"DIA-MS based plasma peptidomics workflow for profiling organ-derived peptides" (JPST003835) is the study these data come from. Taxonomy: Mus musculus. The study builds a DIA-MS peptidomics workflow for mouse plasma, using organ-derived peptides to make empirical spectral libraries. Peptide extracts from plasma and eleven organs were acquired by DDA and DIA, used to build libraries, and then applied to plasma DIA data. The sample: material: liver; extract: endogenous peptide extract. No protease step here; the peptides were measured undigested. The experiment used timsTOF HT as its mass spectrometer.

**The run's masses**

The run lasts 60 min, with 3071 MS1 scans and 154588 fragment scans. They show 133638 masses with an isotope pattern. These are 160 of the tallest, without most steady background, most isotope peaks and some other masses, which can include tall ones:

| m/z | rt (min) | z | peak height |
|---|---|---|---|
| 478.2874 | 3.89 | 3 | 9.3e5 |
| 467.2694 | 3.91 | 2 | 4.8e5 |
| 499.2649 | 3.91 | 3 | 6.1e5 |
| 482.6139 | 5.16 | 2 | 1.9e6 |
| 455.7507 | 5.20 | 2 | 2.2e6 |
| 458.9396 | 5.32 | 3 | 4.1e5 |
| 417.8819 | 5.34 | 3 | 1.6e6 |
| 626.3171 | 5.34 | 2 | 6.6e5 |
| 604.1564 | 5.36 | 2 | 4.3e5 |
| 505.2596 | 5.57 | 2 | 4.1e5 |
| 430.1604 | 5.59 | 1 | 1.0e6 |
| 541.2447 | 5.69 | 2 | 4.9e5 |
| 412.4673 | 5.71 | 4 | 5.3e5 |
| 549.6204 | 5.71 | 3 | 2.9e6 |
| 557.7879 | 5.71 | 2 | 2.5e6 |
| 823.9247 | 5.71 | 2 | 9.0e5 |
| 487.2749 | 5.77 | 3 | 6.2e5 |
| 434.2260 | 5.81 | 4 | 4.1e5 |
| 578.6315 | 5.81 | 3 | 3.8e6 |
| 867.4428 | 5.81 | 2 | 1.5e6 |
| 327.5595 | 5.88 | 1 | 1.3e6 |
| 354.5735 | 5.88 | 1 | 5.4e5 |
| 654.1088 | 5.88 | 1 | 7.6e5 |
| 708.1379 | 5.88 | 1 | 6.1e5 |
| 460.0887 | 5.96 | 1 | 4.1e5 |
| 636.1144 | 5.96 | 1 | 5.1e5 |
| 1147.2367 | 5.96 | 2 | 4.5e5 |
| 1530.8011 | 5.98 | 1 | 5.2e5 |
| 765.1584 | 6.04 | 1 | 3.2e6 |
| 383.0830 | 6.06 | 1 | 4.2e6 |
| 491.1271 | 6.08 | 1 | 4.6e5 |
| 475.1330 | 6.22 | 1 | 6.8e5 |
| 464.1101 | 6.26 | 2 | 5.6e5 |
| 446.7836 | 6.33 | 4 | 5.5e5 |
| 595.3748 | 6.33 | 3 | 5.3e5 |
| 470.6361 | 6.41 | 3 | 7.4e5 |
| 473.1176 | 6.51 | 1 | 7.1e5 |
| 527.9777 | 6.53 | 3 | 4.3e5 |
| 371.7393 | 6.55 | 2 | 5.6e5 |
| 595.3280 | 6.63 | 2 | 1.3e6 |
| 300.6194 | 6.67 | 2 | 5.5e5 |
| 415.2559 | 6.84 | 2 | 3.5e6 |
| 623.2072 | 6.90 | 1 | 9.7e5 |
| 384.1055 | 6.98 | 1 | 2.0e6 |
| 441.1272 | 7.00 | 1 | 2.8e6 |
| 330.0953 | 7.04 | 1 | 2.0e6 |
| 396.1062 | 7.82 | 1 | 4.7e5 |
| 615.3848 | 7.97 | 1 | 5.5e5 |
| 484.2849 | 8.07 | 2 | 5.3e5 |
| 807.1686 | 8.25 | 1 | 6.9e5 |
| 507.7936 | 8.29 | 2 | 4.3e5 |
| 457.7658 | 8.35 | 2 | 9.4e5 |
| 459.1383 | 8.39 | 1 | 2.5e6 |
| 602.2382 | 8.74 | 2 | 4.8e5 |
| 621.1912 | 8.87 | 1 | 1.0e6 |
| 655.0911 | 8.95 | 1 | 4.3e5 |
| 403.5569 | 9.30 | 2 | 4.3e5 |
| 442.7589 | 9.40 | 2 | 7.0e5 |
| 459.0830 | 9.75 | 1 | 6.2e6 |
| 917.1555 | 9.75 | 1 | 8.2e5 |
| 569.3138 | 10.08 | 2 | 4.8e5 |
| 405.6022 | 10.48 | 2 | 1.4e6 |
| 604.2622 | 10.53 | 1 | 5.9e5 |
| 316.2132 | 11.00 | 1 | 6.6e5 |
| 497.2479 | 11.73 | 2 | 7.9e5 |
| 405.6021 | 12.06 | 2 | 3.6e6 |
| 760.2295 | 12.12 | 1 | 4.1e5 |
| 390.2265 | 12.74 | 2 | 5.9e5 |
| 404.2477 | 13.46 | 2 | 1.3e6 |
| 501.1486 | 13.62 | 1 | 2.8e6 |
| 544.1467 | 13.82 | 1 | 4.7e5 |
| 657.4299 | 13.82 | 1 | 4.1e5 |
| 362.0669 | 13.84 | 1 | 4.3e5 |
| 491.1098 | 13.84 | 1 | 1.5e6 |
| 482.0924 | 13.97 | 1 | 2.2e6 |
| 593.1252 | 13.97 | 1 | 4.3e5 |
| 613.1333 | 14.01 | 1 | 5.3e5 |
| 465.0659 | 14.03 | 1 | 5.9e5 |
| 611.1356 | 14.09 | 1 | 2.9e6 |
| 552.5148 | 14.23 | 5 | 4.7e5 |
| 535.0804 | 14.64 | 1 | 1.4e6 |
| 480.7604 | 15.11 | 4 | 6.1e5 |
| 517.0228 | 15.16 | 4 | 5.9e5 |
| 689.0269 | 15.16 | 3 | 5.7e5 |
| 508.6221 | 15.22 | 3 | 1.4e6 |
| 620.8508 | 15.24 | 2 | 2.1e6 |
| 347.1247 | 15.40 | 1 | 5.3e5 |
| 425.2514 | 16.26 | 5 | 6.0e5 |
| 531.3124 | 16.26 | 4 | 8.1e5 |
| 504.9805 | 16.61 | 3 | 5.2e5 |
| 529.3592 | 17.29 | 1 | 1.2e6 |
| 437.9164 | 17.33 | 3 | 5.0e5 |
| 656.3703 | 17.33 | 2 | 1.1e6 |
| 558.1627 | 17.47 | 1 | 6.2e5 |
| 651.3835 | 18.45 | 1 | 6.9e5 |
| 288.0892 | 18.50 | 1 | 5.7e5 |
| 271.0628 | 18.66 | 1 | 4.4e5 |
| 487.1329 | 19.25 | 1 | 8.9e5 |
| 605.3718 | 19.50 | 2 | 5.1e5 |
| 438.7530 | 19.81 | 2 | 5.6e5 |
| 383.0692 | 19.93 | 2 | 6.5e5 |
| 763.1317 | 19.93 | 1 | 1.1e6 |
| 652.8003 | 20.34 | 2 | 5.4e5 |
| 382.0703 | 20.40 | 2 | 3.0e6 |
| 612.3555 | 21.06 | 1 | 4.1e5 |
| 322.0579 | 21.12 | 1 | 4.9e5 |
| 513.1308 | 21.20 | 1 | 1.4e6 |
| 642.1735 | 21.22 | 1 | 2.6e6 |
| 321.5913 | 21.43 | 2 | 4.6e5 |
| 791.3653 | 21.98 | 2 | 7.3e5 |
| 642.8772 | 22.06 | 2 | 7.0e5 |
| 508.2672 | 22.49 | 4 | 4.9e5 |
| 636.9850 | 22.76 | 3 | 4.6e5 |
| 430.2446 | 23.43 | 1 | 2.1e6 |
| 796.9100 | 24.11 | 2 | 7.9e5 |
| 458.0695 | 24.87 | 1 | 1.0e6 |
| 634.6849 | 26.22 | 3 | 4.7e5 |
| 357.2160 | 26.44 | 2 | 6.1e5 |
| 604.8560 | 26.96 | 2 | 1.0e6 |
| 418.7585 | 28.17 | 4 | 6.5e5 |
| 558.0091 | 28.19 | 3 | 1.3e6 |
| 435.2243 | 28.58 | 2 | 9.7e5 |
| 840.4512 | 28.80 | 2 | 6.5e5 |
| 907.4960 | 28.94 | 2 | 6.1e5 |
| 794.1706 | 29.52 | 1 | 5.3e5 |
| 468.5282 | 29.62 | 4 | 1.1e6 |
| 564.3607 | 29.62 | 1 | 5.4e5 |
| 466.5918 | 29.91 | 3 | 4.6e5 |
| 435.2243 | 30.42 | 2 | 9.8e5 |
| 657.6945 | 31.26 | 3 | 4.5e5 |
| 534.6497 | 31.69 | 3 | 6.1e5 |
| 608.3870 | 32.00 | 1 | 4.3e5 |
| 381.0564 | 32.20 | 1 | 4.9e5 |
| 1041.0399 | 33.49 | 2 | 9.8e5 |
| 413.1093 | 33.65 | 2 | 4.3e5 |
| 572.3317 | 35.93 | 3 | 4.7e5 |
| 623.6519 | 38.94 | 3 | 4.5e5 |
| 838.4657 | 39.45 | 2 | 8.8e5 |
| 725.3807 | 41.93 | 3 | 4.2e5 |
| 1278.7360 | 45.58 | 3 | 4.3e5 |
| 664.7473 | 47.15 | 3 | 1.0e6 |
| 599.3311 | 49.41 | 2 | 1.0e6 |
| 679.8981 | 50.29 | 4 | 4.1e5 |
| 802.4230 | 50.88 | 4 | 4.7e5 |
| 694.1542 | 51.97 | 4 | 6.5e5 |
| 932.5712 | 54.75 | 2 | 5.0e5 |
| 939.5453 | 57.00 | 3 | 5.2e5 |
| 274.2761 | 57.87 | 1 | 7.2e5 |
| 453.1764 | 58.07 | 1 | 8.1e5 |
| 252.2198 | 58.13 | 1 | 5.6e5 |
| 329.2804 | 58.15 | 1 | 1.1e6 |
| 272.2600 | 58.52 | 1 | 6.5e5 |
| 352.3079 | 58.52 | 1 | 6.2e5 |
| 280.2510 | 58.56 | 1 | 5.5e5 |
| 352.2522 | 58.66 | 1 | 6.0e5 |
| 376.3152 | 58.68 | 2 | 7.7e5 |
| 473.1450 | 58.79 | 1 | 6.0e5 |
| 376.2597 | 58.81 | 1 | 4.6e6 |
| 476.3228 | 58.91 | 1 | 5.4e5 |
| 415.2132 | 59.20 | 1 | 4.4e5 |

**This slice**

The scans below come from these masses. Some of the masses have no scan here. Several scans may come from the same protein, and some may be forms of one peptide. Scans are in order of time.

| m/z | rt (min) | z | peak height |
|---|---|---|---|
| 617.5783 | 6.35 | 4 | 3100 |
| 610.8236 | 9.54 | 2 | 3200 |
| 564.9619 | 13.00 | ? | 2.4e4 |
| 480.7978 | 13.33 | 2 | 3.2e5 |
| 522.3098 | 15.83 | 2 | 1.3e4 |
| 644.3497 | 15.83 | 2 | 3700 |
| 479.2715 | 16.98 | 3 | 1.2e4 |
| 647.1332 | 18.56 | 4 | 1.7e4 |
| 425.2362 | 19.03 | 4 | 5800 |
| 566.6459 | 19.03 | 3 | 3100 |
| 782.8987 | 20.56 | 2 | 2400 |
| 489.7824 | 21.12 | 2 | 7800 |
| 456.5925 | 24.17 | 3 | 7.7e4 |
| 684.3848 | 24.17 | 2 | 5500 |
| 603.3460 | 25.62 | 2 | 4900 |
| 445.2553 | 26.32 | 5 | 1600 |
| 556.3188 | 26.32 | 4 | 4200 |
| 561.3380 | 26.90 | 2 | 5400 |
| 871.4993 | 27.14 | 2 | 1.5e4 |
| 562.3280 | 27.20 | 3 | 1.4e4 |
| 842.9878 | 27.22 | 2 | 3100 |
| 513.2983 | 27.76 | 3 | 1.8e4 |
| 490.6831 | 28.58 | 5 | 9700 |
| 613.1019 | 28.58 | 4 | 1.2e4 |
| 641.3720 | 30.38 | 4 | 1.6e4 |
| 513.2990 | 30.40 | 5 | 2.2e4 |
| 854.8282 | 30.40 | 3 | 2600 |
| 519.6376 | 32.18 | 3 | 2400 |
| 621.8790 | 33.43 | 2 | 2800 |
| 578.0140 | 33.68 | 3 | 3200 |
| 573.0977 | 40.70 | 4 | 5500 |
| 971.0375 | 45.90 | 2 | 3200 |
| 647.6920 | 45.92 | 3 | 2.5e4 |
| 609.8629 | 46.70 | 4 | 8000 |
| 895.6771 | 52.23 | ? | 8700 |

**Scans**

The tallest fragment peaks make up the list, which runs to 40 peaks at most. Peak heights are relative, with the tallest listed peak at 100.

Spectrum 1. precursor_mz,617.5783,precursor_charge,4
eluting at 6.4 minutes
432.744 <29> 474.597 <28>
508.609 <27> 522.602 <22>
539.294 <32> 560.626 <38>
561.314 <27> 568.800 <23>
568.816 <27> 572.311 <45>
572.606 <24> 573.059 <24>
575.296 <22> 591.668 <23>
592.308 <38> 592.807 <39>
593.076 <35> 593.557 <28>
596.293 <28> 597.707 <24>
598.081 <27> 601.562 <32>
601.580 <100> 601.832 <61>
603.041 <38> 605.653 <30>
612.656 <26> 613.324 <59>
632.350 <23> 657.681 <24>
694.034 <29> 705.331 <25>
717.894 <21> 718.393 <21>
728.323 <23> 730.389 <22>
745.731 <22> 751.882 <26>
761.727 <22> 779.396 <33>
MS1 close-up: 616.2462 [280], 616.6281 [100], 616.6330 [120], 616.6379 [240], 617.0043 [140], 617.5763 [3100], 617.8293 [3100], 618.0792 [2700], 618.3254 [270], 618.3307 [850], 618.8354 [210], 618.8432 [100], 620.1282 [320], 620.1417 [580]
Annotation: 522.602 [b14+++], 561.314 [b5], 592.807 [y20++++], 601.580 [parent-CH4SO++++], 601.832 [parent-CH4SO++++ isotope], 612.656 [y15+++], 613.324 [parent-NH3++++], 632.350 [b6], 745.731 [b19+++], 779.396 [b7]
Best match: VARYAAM[+15.9949]KEGSQEKIYKKHDV, fairly confident, 90%
Source protein: Corrinoid adenosyltransferase MMAB (Mmab, Q9D273)

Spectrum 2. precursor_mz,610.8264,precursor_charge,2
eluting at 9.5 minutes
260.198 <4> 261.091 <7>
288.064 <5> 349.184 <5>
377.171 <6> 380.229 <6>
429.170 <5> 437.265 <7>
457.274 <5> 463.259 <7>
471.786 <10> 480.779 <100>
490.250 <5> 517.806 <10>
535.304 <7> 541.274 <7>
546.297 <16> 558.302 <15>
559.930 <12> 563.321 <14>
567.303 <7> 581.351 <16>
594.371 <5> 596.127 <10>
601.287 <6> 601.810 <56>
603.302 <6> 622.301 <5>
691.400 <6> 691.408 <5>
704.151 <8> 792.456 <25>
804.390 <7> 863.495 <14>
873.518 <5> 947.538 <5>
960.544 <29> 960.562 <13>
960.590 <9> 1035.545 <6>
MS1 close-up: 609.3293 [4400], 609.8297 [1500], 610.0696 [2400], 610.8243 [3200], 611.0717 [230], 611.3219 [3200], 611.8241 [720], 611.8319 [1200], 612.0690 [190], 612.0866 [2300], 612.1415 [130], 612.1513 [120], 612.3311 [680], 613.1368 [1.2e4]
Annotation: 261.091 [b2], 349.184 [y3], 480.779 [y9++], 546.297 [y10++], 558.302 [b10++], 563.321 [y5], 601.810 [parent-H2O++], 691.408 [y6], 792.456 [y7], 863.495 [y8], 960.544 [y9]
Best match: EMPATKTLSRS, fairly confident, 90%
Source protein: Acyl-CoA dehydrogenase family member 10 (Acad10, Q8K370)

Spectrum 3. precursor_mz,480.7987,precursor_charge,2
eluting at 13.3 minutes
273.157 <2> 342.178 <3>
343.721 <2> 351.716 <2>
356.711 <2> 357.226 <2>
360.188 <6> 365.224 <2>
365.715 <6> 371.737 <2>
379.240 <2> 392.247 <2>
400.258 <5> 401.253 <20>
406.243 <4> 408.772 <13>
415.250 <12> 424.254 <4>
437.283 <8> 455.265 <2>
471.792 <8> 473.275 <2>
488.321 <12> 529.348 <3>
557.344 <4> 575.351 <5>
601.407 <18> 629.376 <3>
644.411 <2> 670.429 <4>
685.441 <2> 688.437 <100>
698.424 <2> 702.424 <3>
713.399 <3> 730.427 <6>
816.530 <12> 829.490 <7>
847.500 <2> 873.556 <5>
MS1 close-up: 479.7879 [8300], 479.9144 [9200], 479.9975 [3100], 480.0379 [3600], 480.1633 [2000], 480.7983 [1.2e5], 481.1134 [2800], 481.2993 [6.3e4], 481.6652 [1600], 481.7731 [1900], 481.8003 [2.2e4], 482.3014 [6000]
Annotation: 273.157 [b3], 342.178 [b4-H2O], 356.711 [b7-H2O++], 357.226 [internal SIR], 360.188 [b4], 365.715 [b7++], 400.258 [y7-NH3++], 406.243 [b8-H2O++], 408.772 [y7++], 415.250 [b8++], 437.283 [y8++], 455.265 [b5-H2O], 471.792 [parent-H2O++], 473.275 [b5], 488.321 [y4], 601.407 [y5], 629.376 [b6], 670.429 [y6-H2O], 688.437 [y6], 702.424 [a7], 713.399 [b7-NH3], 730.427 [b7], 816.530 [y7], 829.490 [b8], 873.556 [y8]
Best match: SGKSIRTVL, confident, 99%
Source protein: Alcohol dehydrogenase 1 (Adh1, P00329) (or a close relative)

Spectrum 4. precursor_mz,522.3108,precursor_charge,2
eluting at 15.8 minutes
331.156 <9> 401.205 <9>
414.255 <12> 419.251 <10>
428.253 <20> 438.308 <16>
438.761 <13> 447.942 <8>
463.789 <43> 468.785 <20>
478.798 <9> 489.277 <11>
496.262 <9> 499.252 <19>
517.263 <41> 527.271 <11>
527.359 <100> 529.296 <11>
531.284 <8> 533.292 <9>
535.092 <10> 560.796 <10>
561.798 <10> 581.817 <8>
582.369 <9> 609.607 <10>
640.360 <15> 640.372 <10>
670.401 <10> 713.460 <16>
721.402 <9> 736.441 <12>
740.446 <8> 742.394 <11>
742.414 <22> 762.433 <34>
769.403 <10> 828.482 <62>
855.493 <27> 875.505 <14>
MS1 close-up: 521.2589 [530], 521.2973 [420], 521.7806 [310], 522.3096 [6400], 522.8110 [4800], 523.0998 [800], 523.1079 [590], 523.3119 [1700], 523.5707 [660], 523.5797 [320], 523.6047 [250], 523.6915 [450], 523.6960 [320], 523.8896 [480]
Annotation: 331.156 [b3], 419.251 [b8-H2O++], 428.253 [b8++], 438.308 [internal VPKL], 468.785 [b9-H2O++], 478.798 [y9++], 499.252 [b5-H2O], 517.263 [b5], 527.359 [y5], 713.460 [y7], 742.414 [b7], 828.482 [y8], 855.493 [b8]
Best match: SKDSVPKLVA, confident, 99%
Source protein: Alcohol dehydrogenase 1 (Adh1, P00329)

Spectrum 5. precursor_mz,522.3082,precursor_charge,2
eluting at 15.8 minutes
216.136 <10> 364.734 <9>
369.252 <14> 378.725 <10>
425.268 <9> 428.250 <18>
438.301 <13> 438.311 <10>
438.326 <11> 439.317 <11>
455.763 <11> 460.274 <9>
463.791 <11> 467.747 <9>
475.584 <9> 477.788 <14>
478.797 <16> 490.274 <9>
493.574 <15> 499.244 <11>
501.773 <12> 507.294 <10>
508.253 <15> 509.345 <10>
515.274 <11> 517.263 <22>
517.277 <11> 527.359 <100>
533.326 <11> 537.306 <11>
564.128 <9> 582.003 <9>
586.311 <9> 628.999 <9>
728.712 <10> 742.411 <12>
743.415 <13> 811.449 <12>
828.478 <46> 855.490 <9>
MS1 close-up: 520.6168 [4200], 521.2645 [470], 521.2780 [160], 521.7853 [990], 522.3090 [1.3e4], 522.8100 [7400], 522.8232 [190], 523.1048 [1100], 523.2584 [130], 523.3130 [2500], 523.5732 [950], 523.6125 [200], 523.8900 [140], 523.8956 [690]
The same precursor as scan 4 and at about the same time. The peaks in common include that scan's b5, b7, b8, b8++, y5, y8 and y9++.
Annotation: 216.136 [b2], 428.250 [b8++], 438.311 [internal VPKL], 477.788 [b9++], 478.797 [y9++], 499.244 [b5-H2O], 517.263 [b5], 527.359 [y5], 742.411 [b7], 811.449 [y8-NH3], 828.478 [y8], 855.490 [b8]
Best match: SKDSVPKLVA, confident, 99%
Source protein: Alcohol dehydrogenase 1 (Adh1, P00329)

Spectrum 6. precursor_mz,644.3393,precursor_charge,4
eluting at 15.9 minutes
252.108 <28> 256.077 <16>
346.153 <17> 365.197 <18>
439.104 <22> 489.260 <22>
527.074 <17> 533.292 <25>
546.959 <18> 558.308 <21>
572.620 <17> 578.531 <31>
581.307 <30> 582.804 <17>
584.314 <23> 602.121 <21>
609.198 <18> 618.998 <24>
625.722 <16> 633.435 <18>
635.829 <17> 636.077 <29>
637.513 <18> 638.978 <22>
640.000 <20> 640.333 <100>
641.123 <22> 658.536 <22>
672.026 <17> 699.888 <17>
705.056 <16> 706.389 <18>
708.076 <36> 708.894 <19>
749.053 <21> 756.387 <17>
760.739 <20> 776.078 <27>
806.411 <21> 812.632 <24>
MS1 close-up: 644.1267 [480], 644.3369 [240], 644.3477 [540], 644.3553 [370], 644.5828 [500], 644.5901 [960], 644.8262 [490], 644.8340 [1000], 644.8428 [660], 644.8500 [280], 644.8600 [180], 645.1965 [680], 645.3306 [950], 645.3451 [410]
Annotation: 252.108 [b2], 365.197 [b3], 533.292 [b9++], 581.307 [y10-NH3++], 584.314 [y15+++]
Best match: NHLEKSDLKEDSVEELKKRYGG, tentative, 60%
Source protein: RNA polymerase II-associated protein 3 (Rpap3, Q9D706), if the peptide is right

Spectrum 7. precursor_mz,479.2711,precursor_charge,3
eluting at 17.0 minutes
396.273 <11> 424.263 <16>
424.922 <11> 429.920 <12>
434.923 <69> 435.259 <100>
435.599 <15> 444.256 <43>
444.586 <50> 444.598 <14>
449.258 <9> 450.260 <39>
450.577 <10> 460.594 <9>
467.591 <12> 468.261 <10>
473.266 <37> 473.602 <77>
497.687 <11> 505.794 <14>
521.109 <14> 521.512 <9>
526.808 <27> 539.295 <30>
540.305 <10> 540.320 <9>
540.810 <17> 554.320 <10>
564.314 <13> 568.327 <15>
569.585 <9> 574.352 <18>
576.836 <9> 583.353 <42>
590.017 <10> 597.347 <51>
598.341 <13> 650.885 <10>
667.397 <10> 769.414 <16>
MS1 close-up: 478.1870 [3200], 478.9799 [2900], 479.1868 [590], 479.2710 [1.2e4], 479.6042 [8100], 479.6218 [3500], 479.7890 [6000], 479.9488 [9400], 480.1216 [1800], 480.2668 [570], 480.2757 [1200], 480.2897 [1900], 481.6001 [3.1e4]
Annotation: 396.273 [a4], 424.263 [b4], 449.258 [y7++], 473.266 [parent-H2O+++], 473.602 [parent-NH3+++], 539.295 [b5], 540.810 [b9++], 597.347 [b10++], 667.397 [b6], 769.414 [y6]
Best match: RGPLDKWRALHS, fairly confident, 90%
Source protein: Large ribosomal subunit protein uL16-like (Rpl10l, P86048) (or a close relative)

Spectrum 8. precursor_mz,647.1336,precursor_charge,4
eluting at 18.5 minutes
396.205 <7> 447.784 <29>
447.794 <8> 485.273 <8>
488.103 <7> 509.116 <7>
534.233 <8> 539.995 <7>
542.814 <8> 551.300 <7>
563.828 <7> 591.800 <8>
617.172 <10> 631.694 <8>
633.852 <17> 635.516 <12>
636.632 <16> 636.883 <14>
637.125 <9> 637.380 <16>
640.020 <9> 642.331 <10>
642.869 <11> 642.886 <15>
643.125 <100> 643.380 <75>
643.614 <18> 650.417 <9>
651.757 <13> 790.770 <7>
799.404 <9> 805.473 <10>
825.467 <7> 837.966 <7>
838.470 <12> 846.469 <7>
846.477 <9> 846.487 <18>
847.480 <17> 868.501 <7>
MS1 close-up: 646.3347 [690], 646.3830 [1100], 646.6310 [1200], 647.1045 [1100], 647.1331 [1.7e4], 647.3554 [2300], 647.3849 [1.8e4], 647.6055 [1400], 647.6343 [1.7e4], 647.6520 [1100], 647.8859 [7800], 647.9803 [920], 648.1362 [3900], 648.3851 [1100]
Annotation: 447.784 [y7++], 485.273 [b8++], 551.300 [b5], 636.883 [y11-H2O++], 637.380 [y11-NH3++], 642.869 [parent-NH3++++], 837.966 [b15-NH3++], 838.470 [b15-NH3++ isotope], 846.477 [b15++]
Best match: ISHGRVYRRLGLGPESRIHLLR, tentative, 60%
Source protein: Large ribosomal subunit protein bL17m (Mrpl17, Q9D8P4), if the peptide is right

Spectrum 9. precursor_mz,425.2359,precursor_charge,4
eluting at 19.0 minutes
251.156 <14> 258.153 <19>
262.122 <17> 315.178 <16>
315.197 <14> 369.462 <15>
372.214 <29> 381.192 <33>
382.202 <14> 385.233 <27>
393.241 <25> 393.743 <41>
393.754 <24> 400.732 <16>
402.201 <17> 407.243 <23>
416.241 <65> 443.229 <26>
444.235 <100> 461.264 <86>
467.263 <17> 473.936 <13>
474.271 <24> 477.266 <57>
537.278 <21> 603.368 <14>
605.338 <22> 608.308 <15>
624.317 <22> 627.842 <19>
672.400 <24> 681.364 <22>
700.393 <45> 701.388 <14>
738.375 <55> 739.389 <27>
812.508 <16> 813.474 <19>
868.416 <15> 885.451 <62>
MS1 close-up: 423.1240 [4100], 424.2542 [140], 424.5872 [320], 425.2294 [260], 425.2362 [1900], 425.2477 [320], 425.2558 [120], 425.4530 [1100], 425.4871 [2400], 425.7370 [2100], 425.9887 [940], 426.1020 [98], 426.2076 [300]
Annotation: 258.153 [b2], 315.178 [b5++], 407.243 [b7++], 416.241 [a3], 443.229 [y8++], 444.235 [b3], 477.266 [y4], 627.842 [y12++], 681.364 [y6], 700.393 [b6], 738.375 [y7], 813.474 [b7], 868.416 [y8-NH3], 885.451 [y8]
Best match: RTWKGAIFGGFKSKD, confident, 99%
Source protein: Alcohol dehydrogenase 1 (Adh1, P00329)

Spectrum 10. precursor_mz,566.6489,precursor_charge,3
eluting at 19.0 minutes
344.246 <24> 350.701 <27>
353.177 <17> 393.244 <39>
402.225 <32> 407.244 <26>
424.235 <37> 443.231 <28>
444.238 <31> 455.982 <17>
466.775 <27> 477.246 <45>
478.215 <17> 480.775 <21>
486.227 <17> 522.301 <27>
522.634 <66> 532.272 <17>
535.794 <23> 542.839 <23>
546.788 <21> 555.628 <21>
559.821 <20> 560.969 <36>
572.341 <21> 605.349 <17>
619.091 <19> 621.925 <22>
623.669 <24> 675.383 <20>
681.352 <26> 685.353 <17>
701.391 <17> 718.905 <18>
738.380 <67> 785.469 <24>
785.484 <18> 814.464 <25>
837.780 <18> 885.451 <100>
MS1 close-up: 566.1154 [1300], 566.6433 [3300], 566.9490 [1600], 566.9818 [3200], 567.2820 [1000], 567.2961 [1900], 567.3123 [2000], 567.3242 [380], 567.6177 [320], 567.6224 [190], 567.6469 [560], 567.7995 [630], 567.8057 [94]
The same neutral mass as scan 9, in a different charge state and at about the same time. Recurring here: scan 9's b3, b7++, y6, y7, y8 and y8++.
Annotation: 350.701 [b6++], 407.244 [b7++], 443.231 [y8++], 444.238 [b3], 480.775 [b8++], 560.969 [parent-NH3+++], 572.341 [b4], 675.383 [b12++], 681.352 [y6], 718.905 [b13++], 738.380 [y7], 885.451 [y8]
Best match: RTWKGAIFGGFKSKD, fairly confident, 90%
Source protein: Alcohol dehydrogenase 1 (Adh1, P00329)

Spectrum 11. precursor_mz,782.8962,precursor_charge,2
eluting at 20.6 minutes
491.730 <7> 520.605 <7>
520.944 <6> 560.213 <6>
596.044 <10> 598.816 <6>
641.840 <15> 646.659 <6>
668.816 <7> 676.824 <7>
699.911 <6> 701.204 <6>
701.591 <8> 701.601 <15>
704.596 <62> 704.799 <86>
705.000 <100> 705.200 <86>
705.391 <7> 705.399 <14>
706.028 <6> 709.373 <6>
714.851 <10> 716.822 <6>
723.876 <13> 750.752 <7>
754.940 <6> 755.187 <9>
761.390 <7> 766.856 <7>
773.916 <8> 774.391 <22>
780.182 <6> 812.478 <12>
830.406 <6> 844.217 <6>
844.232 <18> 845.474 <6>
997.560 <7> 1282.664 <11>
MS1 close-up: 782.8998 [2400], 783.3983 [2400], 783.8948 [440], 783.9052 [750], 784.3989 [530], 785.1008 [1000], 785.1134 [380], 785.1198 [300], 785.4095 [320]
Annotation: 641.840 [b12++], 676.824 [y12++], 714.851 [b13-NH3++], 774.391 [parent-NH3++], 812.478 [b7], 997.560 [b9], 1282.664 [b12]
Best match: VLAPRFQGQNGNYT, fairly confident, 90%
Source protein: Large ribosomal subunit protein bL17m (Mrpl17, Q9D8P4)

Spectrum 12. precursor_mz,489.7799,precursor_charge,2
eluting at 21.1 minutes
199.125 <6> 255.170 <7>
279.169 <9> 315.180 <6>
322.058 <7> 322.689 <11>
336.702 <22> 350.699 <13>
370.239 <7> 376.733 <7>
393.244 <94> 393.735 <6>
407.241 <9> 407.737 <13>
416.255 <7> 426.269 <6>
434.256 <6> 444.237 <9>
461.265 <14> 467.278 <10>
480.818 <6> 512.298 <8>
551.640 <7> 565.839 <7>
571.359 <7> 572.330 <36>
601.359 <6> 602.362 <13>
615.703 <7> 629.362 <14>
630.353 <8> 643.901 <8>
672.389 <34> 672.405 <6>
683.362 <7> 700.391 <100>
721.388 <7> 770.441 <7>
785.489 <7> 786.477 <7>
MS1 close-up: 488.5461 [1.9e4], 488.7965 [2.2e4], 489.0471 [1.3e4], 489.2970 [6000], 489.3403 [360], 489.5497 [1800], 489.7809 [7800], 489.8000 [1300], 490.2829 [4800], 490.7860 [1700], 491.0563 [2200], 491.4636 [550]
Against scan 9, this peptide measures about 719.37 Da lighter. The peaks in common include that scan's b3, b5++, b6 and b7++.
Annotation: 279.169 [y2], 315.180 [b5++], 350.699 [b6++], 407.241 [b7++], 444.237 [b3], 572.330 [b4], 683.362 [b6-NH3], 700.391 [b6]
Best match: RTWKGAIF, confident, 98%
Source protein: Alcohol dehydrogenase 1 (Adh1, P00329)

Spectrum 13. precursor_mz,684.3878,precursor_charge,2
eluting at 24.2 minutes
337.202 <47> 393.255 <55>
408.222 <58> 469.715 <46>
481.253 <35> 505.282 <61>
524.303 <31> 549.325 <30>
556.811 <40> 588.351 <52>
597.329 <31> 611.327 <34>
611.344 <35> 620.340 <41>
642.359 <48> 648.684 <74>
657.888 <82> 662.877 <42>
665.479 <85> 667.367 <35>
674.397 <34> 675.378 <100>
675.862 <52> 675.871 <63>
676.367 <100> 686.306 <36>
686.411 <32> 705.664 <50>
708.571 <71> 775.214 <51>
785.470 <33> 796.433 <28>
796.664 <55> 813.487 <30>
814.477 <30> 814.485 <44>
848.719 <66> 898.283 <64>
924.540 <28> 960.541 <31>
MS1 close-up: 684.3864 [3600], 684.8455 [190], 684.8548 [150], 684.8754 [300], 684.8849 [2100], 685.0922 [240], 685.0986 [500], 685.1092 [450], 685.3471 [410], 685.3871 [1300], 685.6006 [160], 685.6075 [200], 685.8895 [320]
Annotation: 408.222 [y4], 597.329 [y11-H2O++], 611.327 [b11++], 611.344 [b5-H2O], 675.378 [parent-H2O++], 675.871 [parent-NH3++], 676.367 [parent-NH3++ isotope], 796.433 [y8], 813.487 [b7], 924.540 [y9], 960.541 [b8]
Best match: RTWKGAIFGGFK, fairly confident, 90%
Source protein: Alcohol dehydrogenase 1 (Adh1, P00329)

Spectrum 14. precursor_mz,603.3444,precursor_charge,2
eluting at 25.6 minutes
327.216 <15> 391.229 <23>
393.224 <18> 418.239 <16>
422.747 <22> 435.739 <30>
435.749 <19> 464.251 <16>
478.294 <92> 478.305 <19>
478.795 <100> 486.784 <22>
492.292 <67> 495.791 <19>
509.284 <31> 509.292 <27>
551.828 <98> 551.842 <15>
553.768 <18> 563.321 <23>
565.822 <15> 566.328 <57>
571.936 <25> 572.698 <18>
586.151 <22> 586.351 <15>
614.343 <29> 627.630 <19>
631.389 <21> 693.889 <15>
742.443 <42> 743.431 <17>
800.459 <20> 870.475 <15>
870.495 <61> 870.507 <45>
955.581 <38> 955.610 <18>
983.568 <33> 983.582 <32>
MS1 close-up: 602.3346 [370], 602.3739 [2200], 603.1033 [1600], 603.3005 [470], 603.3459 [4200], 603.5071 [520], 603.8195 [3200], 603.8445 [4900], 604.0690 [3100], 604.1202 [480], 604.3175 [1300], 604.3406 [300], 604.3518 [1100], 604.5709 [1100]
Annotation: 327.216 [b3], 391.229 [b7-H2O++], 435.749 [b8++], 464.251 [y5], 492.292 [b9++], 509.284 [y9-H2O++], 565.822 [b10++], 614.343 [b5], 742.443 [b6], 870.495 [b8], 955.581 [a9], 983.582 [b9]
Best match: LGRTWKGAIFG, confident, 99%
Source protein: Alcohol dehydrogenase 1 (Adh1, P00329)

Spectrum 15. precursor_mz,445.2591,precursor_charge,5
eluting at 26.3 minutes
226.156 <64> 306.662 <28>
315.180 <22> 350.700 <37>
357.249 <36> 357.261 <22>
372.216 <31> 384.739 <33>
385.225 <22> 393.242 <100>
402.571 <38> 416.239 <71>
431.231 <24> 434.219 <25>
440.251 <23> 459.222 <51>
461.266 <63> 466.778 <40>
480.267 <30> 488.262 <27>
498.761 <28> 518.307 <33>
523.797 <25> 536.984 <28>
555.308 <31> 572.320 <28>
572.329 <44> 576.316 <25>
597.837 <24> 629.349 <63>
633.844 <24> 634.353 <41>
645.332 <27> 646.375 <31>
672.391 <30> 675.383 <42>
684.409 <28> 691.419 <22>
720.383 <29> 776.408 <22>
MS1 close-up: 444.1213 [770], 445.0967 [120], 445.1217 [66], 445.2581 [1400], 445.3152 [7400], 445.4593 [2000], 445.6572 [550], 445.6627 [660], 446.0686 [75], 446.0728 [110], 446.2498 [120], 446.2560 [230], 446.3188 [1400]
Compared with scan 10, the neutral mass is about 524.33 Da heavier. The peaks in common include that scan's b4, b6++ and b12++.
Annotation: 306.662 [b5-NH3++], 315.180 [b5++], 350.700 [b6++], 357.249 [y3], 384.739 [y7-H2O++], 385.225 [y7-NH3++], 402.571 [y11+++], 416.239 [a3], 555.308 [b4-NH3], 572.329 [b4], 629.349 [b5], 675.383 [b12++]
Best match: RTWKGAIFGGFKSKDSVPKL, fairly confident, 90%
Source protein: Alcohol dehydrogenase 1 (Adh1, P00329)

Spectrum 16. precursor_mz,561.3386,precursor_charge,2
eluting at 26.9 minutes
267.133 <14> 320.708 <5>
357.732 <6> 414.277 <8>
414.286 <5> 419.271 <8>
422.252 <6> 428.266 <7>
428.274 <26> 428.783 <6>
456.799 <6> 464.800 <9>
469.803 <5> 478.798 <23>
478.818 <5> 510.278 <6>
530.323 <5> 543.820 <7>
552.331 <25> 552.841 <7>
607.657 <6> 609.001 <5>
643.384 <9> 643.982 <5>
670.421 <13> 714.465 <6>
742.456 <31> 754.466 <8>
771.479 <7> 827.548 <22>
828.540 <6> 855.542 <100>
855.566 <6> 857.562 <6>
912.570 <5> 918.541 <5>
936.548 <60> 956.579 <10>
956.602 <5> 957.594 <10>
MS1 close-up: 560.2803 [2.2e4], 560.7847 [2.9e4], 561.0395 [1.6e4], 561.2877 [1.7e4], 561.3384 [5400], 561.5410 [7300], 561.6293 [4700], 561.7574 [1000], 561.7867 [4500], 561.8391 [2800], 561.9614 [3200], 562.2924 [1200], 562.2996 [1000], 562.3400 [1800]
Annotation: 267.133 [y2], 419.271 [b8-H2O++], 428.274 [b8++], 478.798 [b9++], 552.331 [parent-H2O++], 643.384 [b6], 714.465 [a7], 742.456 [b7], 827.548 [a8], 855.542 [b8], 918.541 [y8-H2O], 936.548 [y8], 956.579 [b9]
Best match: GKSIRTVLTF, confident, 99%
Source protein: Alcohol dehydrogenase 1 (Adh1, P00329) (or a close relative)

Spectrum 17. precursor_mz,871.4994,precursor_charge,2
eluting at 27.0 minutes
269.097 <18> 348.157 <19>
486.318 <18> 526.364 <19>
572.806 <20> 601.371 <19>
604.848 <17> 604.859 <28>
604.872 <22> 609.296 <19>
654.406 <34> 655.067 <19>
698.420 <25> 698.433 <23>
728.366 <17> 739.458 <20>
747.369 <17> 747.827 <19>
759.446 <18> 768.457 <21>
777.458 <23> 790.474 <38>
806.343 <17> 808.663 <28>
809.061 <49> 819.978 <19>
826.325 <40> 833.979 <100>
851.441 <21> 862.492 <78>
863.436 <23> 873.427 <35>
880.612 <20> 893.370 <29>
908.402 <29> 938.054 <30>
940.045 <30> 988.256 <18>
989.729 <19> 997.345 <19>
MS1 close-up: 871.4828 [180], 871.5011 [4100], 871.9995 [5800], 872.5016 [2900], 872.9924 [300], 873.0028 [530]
Annotation: 348.157 [b3], 654.406 [y13++], 728.366 [b7], 833.979 [b16++], 862.492 [parent-H2O++]
Best match: YPSSPPVVNTVKGKVLG, fairly confident, 90%
Source protein: Carboxylesterase 1D (Ces1d, Q8VCT4)

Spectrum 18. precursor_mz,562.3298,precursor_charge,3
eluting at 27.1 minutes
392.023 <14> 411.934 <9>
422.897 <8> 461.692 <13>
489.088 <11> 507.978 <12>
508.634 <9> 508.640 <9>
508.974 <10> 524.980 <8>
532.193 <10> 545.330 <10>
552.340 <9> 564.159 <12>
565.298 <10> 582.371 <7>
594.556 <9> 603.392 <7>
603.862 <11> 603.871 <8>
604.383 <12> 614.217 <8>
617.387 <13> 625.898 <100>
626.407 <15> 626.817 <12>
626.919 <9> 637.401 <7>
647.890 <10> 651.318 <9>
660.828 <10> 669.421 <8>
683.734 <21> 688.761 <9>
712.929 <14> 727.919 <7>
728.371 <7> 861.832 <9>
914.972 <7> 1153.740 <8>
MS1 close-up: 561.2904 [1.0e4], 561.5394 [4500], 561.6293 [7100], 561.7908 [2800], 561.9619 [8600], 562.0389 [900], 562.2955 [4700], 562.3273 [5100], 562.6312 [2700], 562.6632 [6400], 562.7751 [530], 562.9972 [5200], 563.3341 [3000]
Annotation: 507.978 [y15+++], 617.387 [y12-NH3++], 625.898 [y12++], 669.421 [y13++], 712.929 [y14++], 727.919 [b14++], 728.371 [b7], 1153.740 [y11]
Best match: YPSSPPVVNTVKGKVL, fairly confident, 90%
Source protein: Carboxylesterase 1D (Ces1d, Q8VCT4)

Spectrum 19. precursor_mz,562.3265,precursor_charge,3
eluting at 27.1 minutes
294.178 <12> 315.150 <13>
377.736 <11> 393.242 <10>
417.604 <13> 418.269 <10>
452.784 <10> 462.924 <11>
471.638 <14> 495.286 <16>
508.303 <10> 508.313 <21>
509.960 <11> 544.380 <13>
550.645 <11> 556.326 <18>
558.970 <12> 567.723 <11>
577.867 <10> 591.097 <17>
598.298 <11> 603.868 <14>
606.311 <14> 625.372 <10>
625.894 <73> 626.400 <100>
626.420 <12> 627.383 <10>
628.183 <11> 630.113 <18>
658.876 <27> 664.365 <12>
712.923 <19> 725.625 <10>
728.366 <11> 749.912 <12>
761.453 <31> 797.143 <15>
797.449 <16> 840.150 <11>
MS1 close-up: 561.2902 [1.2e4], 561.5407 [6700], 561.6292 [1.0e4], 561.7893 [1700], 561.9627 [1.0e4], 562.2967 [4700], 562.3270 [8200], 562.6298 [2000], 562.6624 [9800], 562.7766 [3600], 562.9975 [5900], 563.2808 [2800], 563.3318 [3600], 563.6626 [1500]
The same precursor as scan 18 and at about the same time. Recurring here: that scan's b7, y12++ and y14++.
Annotation: 294.178 [internal PPV], 544.380 [y5], 556.326 [parent-H2O+++], 625.894 [y12++], 626.400 [y12++ isotope], 626.420 [y6-NH3], 712.923 [y14++], 728.366 [b7], 761.453 [y15++]
Best match: YPSSPPVVNTVKGKVL, fairly confident, 90%
Source protein: Carboxylesterase 1D (Ces1d, Q8VCT4)

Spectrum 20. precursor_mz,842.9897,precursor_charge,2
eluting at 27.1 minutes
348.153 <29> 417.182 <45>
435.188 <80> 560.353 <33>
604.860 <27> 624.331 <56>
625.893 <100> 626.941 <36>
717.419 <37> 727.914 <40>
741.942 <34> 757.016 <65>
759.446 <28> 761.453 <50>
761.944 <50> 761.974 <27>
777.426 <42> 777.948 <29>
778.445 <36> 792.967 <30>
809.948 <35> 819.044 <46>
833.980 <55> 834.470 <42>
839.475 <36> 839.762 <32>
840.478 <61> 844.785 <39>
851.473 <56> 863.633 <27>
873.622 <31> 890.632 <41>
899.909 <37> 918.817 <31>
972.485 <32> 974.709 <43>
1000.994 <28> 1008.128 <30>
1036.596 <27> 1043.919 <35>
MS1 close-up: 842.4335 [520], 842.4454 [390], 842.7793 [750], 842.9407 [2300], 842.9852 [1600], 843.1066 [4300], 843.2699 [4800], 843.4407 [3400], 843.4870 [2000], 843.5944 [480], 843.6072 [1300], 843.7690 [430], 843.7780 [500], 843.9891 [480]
Annotation: 348.153 [b3], 417.182 [b4-H2O], 435.188 [b4], 625.893 [y12++], 727.914 [b14++], 761.453 [y15++], 777.426 [b15++], 833.980 [parent-H2O++], 834.470 [parent-NH3++]
Best match: YPSSPPVVNTVKGKVL, fairly confident, 90%
Source protein: Carboxylesterase 1D (Ces1d, Q8VCT4)

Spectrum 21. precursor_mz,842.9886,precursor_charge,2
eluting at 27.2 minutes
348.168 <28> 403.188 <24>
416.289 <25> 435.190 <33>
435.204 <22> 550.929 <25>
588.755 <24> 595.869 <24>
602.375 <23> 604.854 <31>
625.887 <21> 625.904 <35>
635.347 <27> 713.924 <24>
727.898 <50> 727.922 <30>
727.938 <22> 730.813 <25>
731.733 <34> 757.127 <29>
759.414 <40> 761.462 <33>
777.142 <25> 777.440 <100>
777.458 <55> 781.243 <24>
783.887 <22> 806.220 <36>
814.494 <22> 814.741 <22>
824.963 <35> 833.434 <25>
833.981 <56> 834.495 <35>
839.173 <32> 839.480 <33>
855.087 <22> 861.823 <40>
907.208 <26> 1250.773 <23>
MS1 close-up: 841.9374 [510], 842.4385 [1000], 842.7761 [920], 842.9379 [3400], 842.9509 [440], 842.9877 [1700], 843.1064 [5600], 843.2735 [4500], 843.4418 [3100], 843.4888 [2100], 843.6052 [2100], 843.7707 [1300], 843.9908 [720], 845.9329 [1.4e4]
Same precursor as scan 20 and at about the same time. Shared peaks include that scan's b4, b14++, b15++, y12++ and y15++.
Annotation: 416.289 [y4], 435.190 [b4], 625.887 [y12++], 635.347 [b12++], 727.898 [b14++], 761.462 [y15++], 777.440 [b15++], 833.981 [parent-H2O++], 1250.773 [y12]
Best match: YPSSPPVVNTVKGKVL, fairly confident, 90%
Source protein: Carboxylesterase 1D (Ces1d, Q8VCT4)

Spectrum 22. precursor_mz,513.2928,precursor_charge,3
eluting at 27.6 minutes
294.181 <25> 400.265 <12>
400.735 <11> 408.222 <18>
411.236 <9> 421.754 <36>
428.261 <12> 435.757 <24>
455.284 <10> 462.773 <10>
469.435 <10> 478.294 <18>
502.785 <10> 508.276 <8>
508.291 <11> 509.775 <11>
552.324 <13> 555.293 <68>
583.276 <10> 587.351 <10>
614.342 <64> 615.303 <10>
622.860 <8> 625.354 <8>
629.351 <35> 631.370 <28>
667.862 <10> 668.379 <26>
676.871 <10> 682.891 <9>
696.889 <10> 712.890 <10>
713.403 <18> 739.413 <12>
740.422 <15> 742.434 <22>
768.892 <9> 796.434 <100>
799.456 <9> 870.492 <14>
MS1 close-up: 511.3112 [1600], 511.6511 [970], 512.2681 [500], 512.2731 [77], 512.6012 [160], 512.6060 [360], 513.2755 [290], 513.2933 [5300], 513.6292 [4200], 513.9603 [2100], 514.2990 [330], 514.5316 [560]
Compared with scan 14, this peptide measures about 332.18 Da heavier. Recurring here: that scan's b5, b6, b8 and b8++. Moved by the same mass: that scan's y5 to 796.434 (y8 here).
Annotation: 294.181 [y2], 400.265 [a4], 408.222 [y4], 411.236 [b4-NH3], 428.261 [b4], 435.757 [b8++], 462.773 [y9++], 555.293 [y5], 614.342 [b5], 668.379 [y6], 712.890 [y13++], 739.413 [y7], 742.434 [b6], 796.434 [y8], 799.456 [b7], 870.492 [b8]
Best match: LGRTWKGAIFGGFK, confident, 99%
Source protein: Alcohol dehydrogenase 1 (Adh1, P00329)

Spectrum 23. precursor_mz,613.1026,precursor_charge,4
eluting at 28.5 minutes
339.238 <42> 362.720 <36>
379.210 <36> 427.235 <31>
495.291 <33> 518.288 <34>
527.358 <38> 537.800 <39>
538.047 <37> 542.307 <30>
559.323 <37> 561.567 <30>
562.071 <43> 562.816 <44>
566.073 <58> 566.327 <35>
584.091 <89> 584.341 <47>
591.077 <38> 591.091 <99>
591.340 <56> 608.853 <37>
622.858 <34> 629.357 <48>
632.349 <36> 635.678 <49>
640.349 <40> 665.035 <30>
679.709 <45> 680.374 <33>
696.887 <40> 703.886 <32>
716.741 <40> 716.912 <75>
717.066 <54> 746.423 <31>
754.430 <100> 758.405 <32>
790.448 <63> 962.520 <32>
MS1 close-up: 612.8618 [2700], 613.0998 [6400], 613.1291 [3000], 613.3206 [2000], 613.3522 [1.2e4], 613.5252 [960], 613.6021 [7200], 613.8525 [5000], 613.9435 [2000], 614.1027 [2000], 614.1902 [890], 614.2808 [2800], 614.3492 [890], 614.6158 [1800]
Annotation: 339.238 [internal PKL], 379.210 [b7++], 427.235 [b8-NH3++], 527.358 [y5], 537.800 [b10++], 608.853 [parent-NH3++++], 629.357 [b5], 703.886 [b13++], 716.741 [b20+++], 716.912 [y14++], 754.430 [b21+++], 790.448 [y15++]
Best match: GRTWKGAIFGGFKSKDSVPKLVA, fairly confident, 90%
Source protein: Alcohol dehydrogenase 1 (Adh1, P00329)

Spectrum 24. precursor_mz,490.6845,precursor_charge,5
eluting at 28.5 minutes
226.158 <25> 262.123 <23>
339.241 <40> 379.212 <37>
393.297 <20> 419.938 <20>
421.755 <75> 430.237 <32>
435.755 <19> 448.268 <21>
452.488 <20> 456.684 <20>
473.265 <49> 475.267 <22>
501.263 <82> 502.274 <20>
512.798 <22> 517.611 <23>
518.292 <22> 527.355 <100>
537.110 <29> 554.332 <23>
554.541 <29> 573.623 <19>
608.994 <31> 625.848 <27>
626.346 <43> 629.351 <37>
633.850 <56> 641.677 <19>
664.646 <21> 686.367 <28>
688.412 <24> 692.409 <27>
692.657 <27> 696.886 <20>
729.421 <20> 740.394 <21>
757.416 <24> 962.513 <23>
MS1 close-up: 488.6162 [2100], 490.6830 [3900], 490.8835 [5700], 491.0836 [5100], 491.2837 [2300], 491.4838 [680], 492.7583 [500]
Same neutral mass as scan 23, in a different charge state and at about the same time. Shared peaks include that scan's b5, b7++ and y5.
Annotation: 262.123 [internal FGG], 339.241 [internal PKL], 379.212 [b7++], 435.755 [b8++], 473.265 [a4], 501.263 [b4], 527.355 [y5], 629.351 [b5], 641.677 [b18+++], 686.367 [b6], 688.412 [y13++], 729.421 [a7], 740.394 [b7-NH3], 757.416 [b7]
Best match: GRTWKGAIFGGFKSKDSVPKLVA, fairly confident, 90%
Source protein: Alcohol dehydrogenase 1 (Adh1, P00329)

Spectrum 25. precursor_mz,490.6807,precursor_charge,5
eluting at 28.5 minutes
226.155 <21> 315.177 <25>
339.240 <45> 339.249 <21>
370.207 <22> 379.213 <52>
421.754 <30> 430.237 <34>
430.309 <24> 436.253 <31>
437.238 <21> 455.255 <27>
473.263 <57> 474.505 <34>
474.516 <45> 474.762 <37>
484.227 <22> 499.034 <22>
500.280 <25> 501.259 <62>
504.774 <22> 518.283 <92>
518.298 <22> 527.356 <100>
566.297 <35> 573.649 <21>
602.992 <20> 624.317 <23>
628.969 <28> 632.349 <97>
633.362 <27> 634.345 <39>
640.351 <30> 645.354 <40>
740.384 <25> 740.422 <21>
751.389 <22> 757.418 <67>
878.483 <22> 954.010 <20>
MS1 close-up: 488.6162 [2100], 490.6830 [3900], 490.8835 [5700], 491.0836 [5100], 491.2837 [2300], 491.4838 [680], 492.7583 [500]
The same precursor as scan 24 and at about the same time. Recurring here: scan 24's b4, b7, b7++ and y5.
Annotation: 315.177 [b3], 339.240 [internal PKL], 370.207 [b7-H2O++], 379.213 [b7++], 430.309 [y4], 473.263 [a4], 484.227 [b4-NH3], 500.280 [b9-H2O++], 501.259 [b4], 527.356 [y5], 566.297 [b11++], 740.384 [b7-NH3], 757.418 [b7]
Best match: GRTWKGAIFGGFKSKDSVPKLVA, fairly confident, 90%
Source protein: Alcohol dehydrogenase 1 (Adh1, P00329)

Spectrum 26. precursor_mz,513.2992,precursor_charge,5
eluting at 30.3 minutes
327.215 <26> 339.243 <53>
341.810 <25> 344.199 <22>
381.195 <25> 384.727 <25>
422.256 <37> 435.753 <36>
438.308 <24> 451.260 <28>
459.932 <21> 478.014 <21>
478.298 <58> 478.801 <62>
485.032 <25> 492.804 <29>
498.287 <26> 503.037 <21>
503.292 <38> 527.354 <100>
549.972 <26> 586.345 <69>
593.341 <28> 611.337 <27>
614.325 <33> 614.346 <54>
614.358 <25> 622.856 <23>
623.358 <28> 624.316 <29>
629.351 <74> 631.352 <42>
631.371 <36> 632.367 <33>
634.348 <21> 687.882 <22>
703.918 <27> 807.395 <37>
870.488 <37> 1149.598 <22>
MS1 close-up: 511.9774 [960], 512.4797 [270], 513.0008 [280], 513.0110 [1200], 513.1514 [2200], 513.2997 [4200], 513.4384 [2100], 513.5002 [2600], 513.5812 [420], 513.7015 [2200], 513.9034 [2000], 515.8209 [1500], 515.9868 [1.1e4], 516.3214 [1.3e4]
Relative to scan 24, this peptide measures about 113.07 Da heavier. The peaks in common include that scan's y5. Shifted by that mass, divided by the ion's charge: that scan's b4 to 614.346 (b5 here), b7 to 870.488 (b8 here), b7++ to 435.753 (b8++ here).
Annotation: 327.215 [b3], 339.243 [internal PKL], 435.753 [b8++], 438.308 [internal VPKL], 478.801 [y9++], 527.354 [y5], 586.345 [y11++], 614.325 [b12-NH3++], 614.346 [b5], 622.856 [b12++], 623.358 [b12++ isotope], 687.882 [b13-NH3++], 870.488 [b8]
Best match: LGRTWKGAIFGGFKSKDSVPKLVA, fairly confident, 90%
Source protein: Alcohol dehydrogenase 1 (Adh1, P00329)

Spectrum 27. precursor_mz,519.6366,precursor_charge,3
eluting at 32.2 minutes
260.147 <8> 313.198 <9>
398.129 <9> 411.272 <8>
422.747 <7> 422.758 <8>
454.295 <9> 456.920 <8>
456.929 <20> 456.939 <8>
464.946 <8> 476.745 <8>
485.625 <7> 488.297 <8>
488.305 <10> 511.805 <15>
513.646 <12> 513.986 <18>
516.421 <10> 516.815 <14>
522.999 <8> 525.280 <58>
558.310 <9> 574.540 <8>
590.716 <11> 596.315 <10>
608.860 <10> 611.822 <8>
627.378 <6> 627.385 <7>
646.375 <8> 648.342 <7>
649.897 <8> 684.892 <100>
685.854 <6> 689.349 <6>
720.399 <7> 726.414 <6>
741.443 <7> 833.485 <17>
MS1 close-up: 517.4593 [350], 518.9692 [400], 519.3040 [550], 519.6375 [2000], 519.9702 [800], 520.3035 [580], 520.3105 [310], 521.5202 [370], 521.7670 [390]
Annotation: 313.198 [b3], 488.297 [b9-H2O++], 516.815 [y9++], 525.280 [b5], 596.315 [b6], 627.378 [b11++], 684.892 [b12++], 720.399 [y6], 833.485 [y7]
Best match: RGVPDAKIRIFDLG, confident, 99%
Source protein: Large ribosomal subunit protein uL16-like (Rpl10l, P86048) (or a close relative)

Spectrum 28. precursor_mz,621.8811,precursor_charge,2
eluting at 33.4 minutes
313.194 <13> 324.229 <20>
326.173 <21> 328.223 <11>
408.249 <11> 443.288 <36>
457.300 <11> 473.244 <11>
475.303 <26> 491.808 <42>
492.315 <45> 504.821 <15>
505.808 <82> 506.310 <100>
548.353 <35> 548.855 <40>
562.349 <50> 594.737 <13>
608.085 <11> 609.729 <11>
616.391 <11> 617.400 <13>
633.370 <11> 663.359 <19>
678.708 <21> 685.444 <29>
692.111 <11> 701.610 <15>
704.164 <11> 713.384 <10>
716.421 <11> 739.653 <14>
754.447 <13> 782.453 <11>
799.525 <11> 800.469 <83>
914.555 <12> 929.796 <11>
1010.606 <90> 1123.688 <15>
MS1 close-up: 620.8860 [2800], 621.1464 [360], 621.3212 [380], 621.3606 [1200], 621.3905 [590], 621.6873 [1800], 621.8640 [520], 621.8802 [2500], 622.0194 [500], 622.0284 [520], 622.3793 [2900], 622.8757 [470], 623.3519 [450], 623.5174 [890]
Annotation: 324.229 [internal PLI], 326.173 [internal PLD], 328.223 [y3-H2O], 443.288 [y4], 473.244 [internal FPLD], 475.303 [b4], 505.808 [b9++], 506.310 [b9++ isotope], 562.349 [b10++], 685.444 [b6], 782.453 [b7-H2O], 800.469 [b7], 1010.606 [b9], 1123.688 [b10]
Best match: AKKFPLDPLIT, confident, 99%
Source protein: Alcohol dehydrogenase 1 (Adh1, P00329)

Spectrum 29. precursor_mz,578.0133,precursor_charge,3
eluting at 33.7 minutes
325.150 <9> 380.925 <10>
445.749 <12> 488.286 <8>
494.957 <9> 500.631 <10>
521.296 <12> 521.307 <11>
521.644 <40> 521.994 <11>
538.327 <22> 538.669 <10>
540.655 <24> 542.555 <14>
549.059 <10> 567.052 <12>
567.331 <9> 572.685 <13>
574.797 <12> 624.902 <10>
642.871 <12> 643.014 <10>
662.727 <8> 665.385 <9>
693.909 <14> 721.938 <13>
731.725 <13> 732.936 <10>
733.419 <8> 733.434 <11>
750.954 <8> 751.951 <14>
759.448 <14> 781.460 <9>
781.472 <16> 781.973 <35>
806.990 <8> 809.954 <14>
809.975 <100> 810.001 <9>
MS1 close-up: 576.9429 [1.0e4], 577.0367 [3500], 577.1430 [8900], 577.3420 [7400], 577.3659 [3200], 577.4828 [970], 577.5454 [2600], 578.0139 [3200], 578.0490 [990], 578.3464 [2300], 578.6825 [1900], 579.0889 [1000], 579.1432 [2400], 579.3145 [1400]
Annotation: 445.749 [b8++], 624.902 [y10++], 693.909 [b12++], 732.936 [y12++], 733.434 [y12++ isotope], 781.460 [y13++], 806.990 [b14++], 809.975 [y14++]
Best match: LGPESRIHLLRNLLT, confident, 99%
Source protein: Large ribosomal subunit protein bL17m (Mrpl17, Q9D8P4)

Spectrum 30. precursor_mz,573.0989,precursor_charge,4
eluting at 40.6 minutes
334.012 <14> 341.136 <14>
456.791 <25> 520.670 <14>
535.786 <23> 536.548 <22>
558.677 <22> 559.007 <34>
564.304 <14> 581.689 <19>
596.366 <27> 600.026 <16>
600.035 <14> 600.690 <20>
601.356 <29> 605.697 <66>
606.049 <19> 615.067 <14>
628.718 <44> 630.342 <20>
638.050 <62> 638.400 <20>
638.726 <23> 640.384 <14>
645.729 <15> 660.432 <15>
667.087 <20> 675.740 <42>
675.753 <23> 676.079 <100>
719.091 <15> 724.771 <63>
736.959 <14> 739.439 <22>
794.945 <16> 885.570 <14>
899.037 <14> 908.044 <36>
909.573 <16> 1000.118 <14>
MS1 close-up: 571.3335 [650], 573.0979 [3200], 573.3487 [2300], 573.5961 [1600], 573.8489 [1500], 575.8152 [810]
Annotation: 605.697 [b16+++], 638.050 [b17+++], 675.740 [b18+++], 676.079 [b18+++ isotope], 724.771 [b19+++], 739.439 [y13++], 794.945 [b14++], 899.037 [b16-H2O++], 908.044 [b16++]
Best match: MLRQILGQAKKHPSLIPLFV, fairly confident, 90%
Source protein: Cytochrome c oxidase subunit NDUFA4 (Ndufa4, Q62425)

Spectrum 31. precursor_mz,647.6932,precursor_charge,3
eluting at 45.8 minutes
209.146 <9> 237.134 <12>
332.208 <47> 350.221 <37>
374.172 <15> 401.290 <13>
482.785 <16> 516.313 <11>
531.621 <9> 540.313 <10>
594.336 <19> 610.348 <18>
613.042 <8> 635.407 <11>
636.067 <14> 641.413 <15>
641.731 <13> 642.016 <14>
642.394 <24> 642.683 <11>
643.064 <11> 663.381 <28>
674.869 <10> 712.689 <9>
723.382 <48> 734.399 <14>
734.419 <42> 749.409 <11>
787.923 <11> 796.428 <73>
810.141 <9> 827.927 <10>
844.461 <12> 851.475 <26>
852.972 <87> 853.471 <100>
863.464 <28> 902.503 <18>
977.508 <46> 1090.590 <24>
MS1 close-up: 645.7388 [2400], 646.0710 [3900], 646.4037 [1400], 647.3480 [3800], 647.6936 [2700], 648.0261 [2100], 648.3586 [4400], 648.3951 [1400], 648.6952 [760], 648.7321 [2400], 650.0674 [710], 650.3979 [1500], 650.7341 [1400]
Annotation: 237.134 [b2], 332.208 [b3-H2O], 350.221 [b3], 374.172 [internal PFE], 401.290 [y3], 482.785 [b8++], 516.313 [y4], 594.336 [b5], 642.016 [parent-NH3+++], 663.381 [y5], 723.382 [b6], 734.419 [y6], 787.923 [y13-NH3++], 796.428 [y13++], 844.461 [y14-NH3++], 851.475 [b7], 852.972 [y14++], 853.471 [y14++ isotope], 863.464 [y7], 902.503 [y15++], 977.508 [y8], 1090.590 [y9]
Best match: HVLPFEKINEAFDLLR, confident, 99%
Source protein: Alcohol dehydrogenase 1 (Adh1, P00329)

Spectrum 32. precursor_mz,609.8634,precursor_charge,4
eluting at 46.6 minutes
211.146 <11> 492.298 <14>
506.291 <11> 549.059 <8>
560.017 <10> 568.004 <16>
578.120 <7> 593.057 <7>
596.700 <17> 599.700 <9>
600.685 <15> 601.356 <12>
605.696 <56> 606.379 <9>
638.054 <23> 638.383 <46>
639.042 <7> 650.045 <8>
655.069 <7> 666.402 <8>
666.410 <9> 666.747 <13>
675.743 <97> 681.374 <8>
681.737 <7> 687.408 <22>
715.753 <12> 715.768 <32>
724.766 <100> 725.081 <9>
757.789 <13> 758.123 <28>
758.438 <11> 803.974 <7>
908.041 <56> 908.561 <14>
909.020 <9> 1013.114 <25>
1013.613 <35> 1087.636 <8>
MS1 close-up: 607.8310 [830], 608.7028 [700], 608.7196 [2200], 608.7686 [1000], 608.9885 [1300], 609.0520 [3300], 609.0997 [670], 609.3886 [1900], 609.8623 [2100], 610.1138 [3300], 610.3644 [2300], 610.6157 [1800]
Compared with scan 30, this peptide measures about 147.06 Da heavier. Recurring here: that scan's b16++, b16+++, b17+++, b18+++ and b19+++.
Annotation: 211.146 [internal IP], 506.291 [b9++], 568.004 [b15+++], 605.696 [b16+++], 638.054 [b17+++], 638.383 [b17+++ isotope], 675.743 [b18+++], 724.766 [b19+++], 757.789 [b20+++], 758.123 [b20+++ isotope], 803.974 [y14-H2O++], 908.041 [b16++], 1013.114 [b18++], 1013.613 [b18++ isotope], 1087.636 [y19-H2O++]
Best match: MLRQILGQAKKHPSLIPLFVF, fairly confident, 90%
Source protein: Cytochrome c oxidase subunit NDUFA4 (Ndufa4, Q62425)

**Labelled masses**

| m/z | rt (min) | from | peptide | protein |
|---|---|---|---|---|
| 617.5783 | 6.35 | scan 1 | VARYAAM[+15.9949]KEGSQEKIYKKHDV | Mmab |
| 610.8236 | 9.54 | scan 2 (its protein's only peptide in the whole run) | EMPATKTLSRS | Acad10 (rests on one peptide) |
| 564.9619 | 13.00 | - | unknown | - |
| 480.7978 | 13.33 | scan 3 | SGKSIRTVL | Adh1 (or a close relative) |
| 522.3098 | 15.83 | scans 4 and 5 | SKDSVPKLVA | Adh1 |
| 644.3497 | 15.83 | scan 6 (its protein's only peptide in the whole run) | NHLEKSDLKEDSVEELKKRYGG (uncertain) | Rpap3, if the peptide is right (rests on one peptide) |
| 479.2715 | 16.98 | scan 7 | RGPLDKWRALHS | Rpl10l (or a close relative) |
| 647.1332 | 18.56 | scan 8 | ISHGRVYRRLGLGPESRIHLLR (uncertain) | Mrpl17, if the peptide is right |
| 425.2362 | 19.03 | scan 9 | RTWKGAIFGGFKSKD | Adh1 |
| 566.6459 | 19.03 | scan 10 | RTWKGAIFGGFKSKD | Adh1 |
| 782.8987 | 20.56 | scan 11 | VLAPRFQGQNGNYT | Mrpl17 |
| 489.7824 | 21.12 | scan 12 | RTWKGAIF | Adh1 |
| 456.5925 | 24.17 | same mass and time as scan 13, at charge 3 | RTWKGAIFGGFK | Adh1 |
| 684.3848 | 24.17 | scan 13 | RTWKGAIFGGFK | Adh1 |
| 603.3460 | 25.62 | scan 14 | LGRTWKGAIFG | Adh1 |
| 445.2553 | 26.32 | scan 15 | RTWKGAIFGGFKSKDSVPKL | Adh1 |
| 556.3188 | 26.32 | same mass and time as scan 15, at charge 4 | RTWKGAIFGGFKSKDSVPKL | Adh1 |
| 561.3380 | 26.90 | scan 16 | GKSIRTVLTF | Adh1 (or a close relative) |
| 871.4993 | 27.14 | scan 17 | YPSSPPVVNTVKGKVLG | Ces1d |
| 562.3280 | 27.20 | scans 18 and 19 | YPSSPPVVNTVKGKVL | Ces1d |
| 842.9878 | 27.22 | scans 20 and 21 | YPSSPPVVNTVKGKVL | Ces1d |
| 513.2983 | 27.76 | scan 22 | LGRTWKGAIFGGFK | Adh1 |
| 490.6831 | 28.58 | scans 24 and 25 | GRTWKGAIFGGFKSKDSVPKLVA | Adh1 |
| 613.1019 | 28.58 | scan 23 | GRTWKGAIFGGFKSKDSVPKLVA | Adh1 |
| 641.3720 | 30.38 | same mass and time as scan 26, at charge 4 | LGRTWKGAIFGGFKSKDSVPKLVA | Adh1 |
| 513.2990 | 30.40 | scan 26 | LGRTWKGAIFGGFKSKDSVPKLVA | Adh1 |
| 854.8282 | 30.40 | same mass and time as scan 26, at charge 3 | LGRTWKGAIFGGFKSKDSVPKLVA | Adh1 |
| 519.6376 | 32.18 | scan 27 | RGVPDAKIRIFDLG | Rpl10l (or a close relative) |
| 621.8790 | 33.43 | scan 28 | AKKFPLDPLIT | Adh1 |
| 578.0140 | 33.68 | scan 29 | LGPESRIHLLRNLLT | Mrpl17 |
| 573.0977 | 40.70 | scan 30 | MLRQILGQAKKHPSLIPLFV | Ndufa4 |
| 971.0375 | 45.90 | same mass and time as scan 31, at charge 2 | HVLPFEKINEAFDLLR | Adh1 |
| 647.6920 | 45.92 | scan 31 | HVLPFEKINEAFDLLR | Adh1 |
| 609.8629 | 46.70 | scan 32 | MLRQILGQAKKHPSLIPLFVF | Ndufa4 |
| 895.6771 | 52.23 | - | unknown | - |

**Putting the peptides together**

- Scans 3, 4, 5, 9, 10, 12, 13, 14, 15, 16, 22, 23, 24, 25, 26, 28 and 31: 13 peptides of Alcohol dehydrogenase 1 (Adh1, P00329). These scans cover residues 311-334 and 338-375 of its 375 residues. 2 of the peptides could also come from a close relative.
- Scans 7 and 27: 2 peptides of Large ribosomal subunit protein uL16-like (Rpl10l, P86048). These scans cover residues 24-37 and 203-214 of its 214 residues. Each could also come from a close relative.
- Scans 11 and 29: 2 peptides of Large ribosomal subunit protein bL17m (Mrpl17, Q9D8P4). These scans cover residues 20-34 and 92-105 of its 176 residues. Scan 8 may belong here too.
- Scans 17, 18, 19, 20 and 21: 2 peptides of Carboxylesterase 1D (Ces1d, Q8VCT4). These scans cover residues 19-35 of its 565 residues.
- Scans 30 and 32: 2 peptides of Cytochrome c oxidase subunit NDUFA4 (Ndufa4, Q62425). These scans cover residues 1-21 of its 82 residues.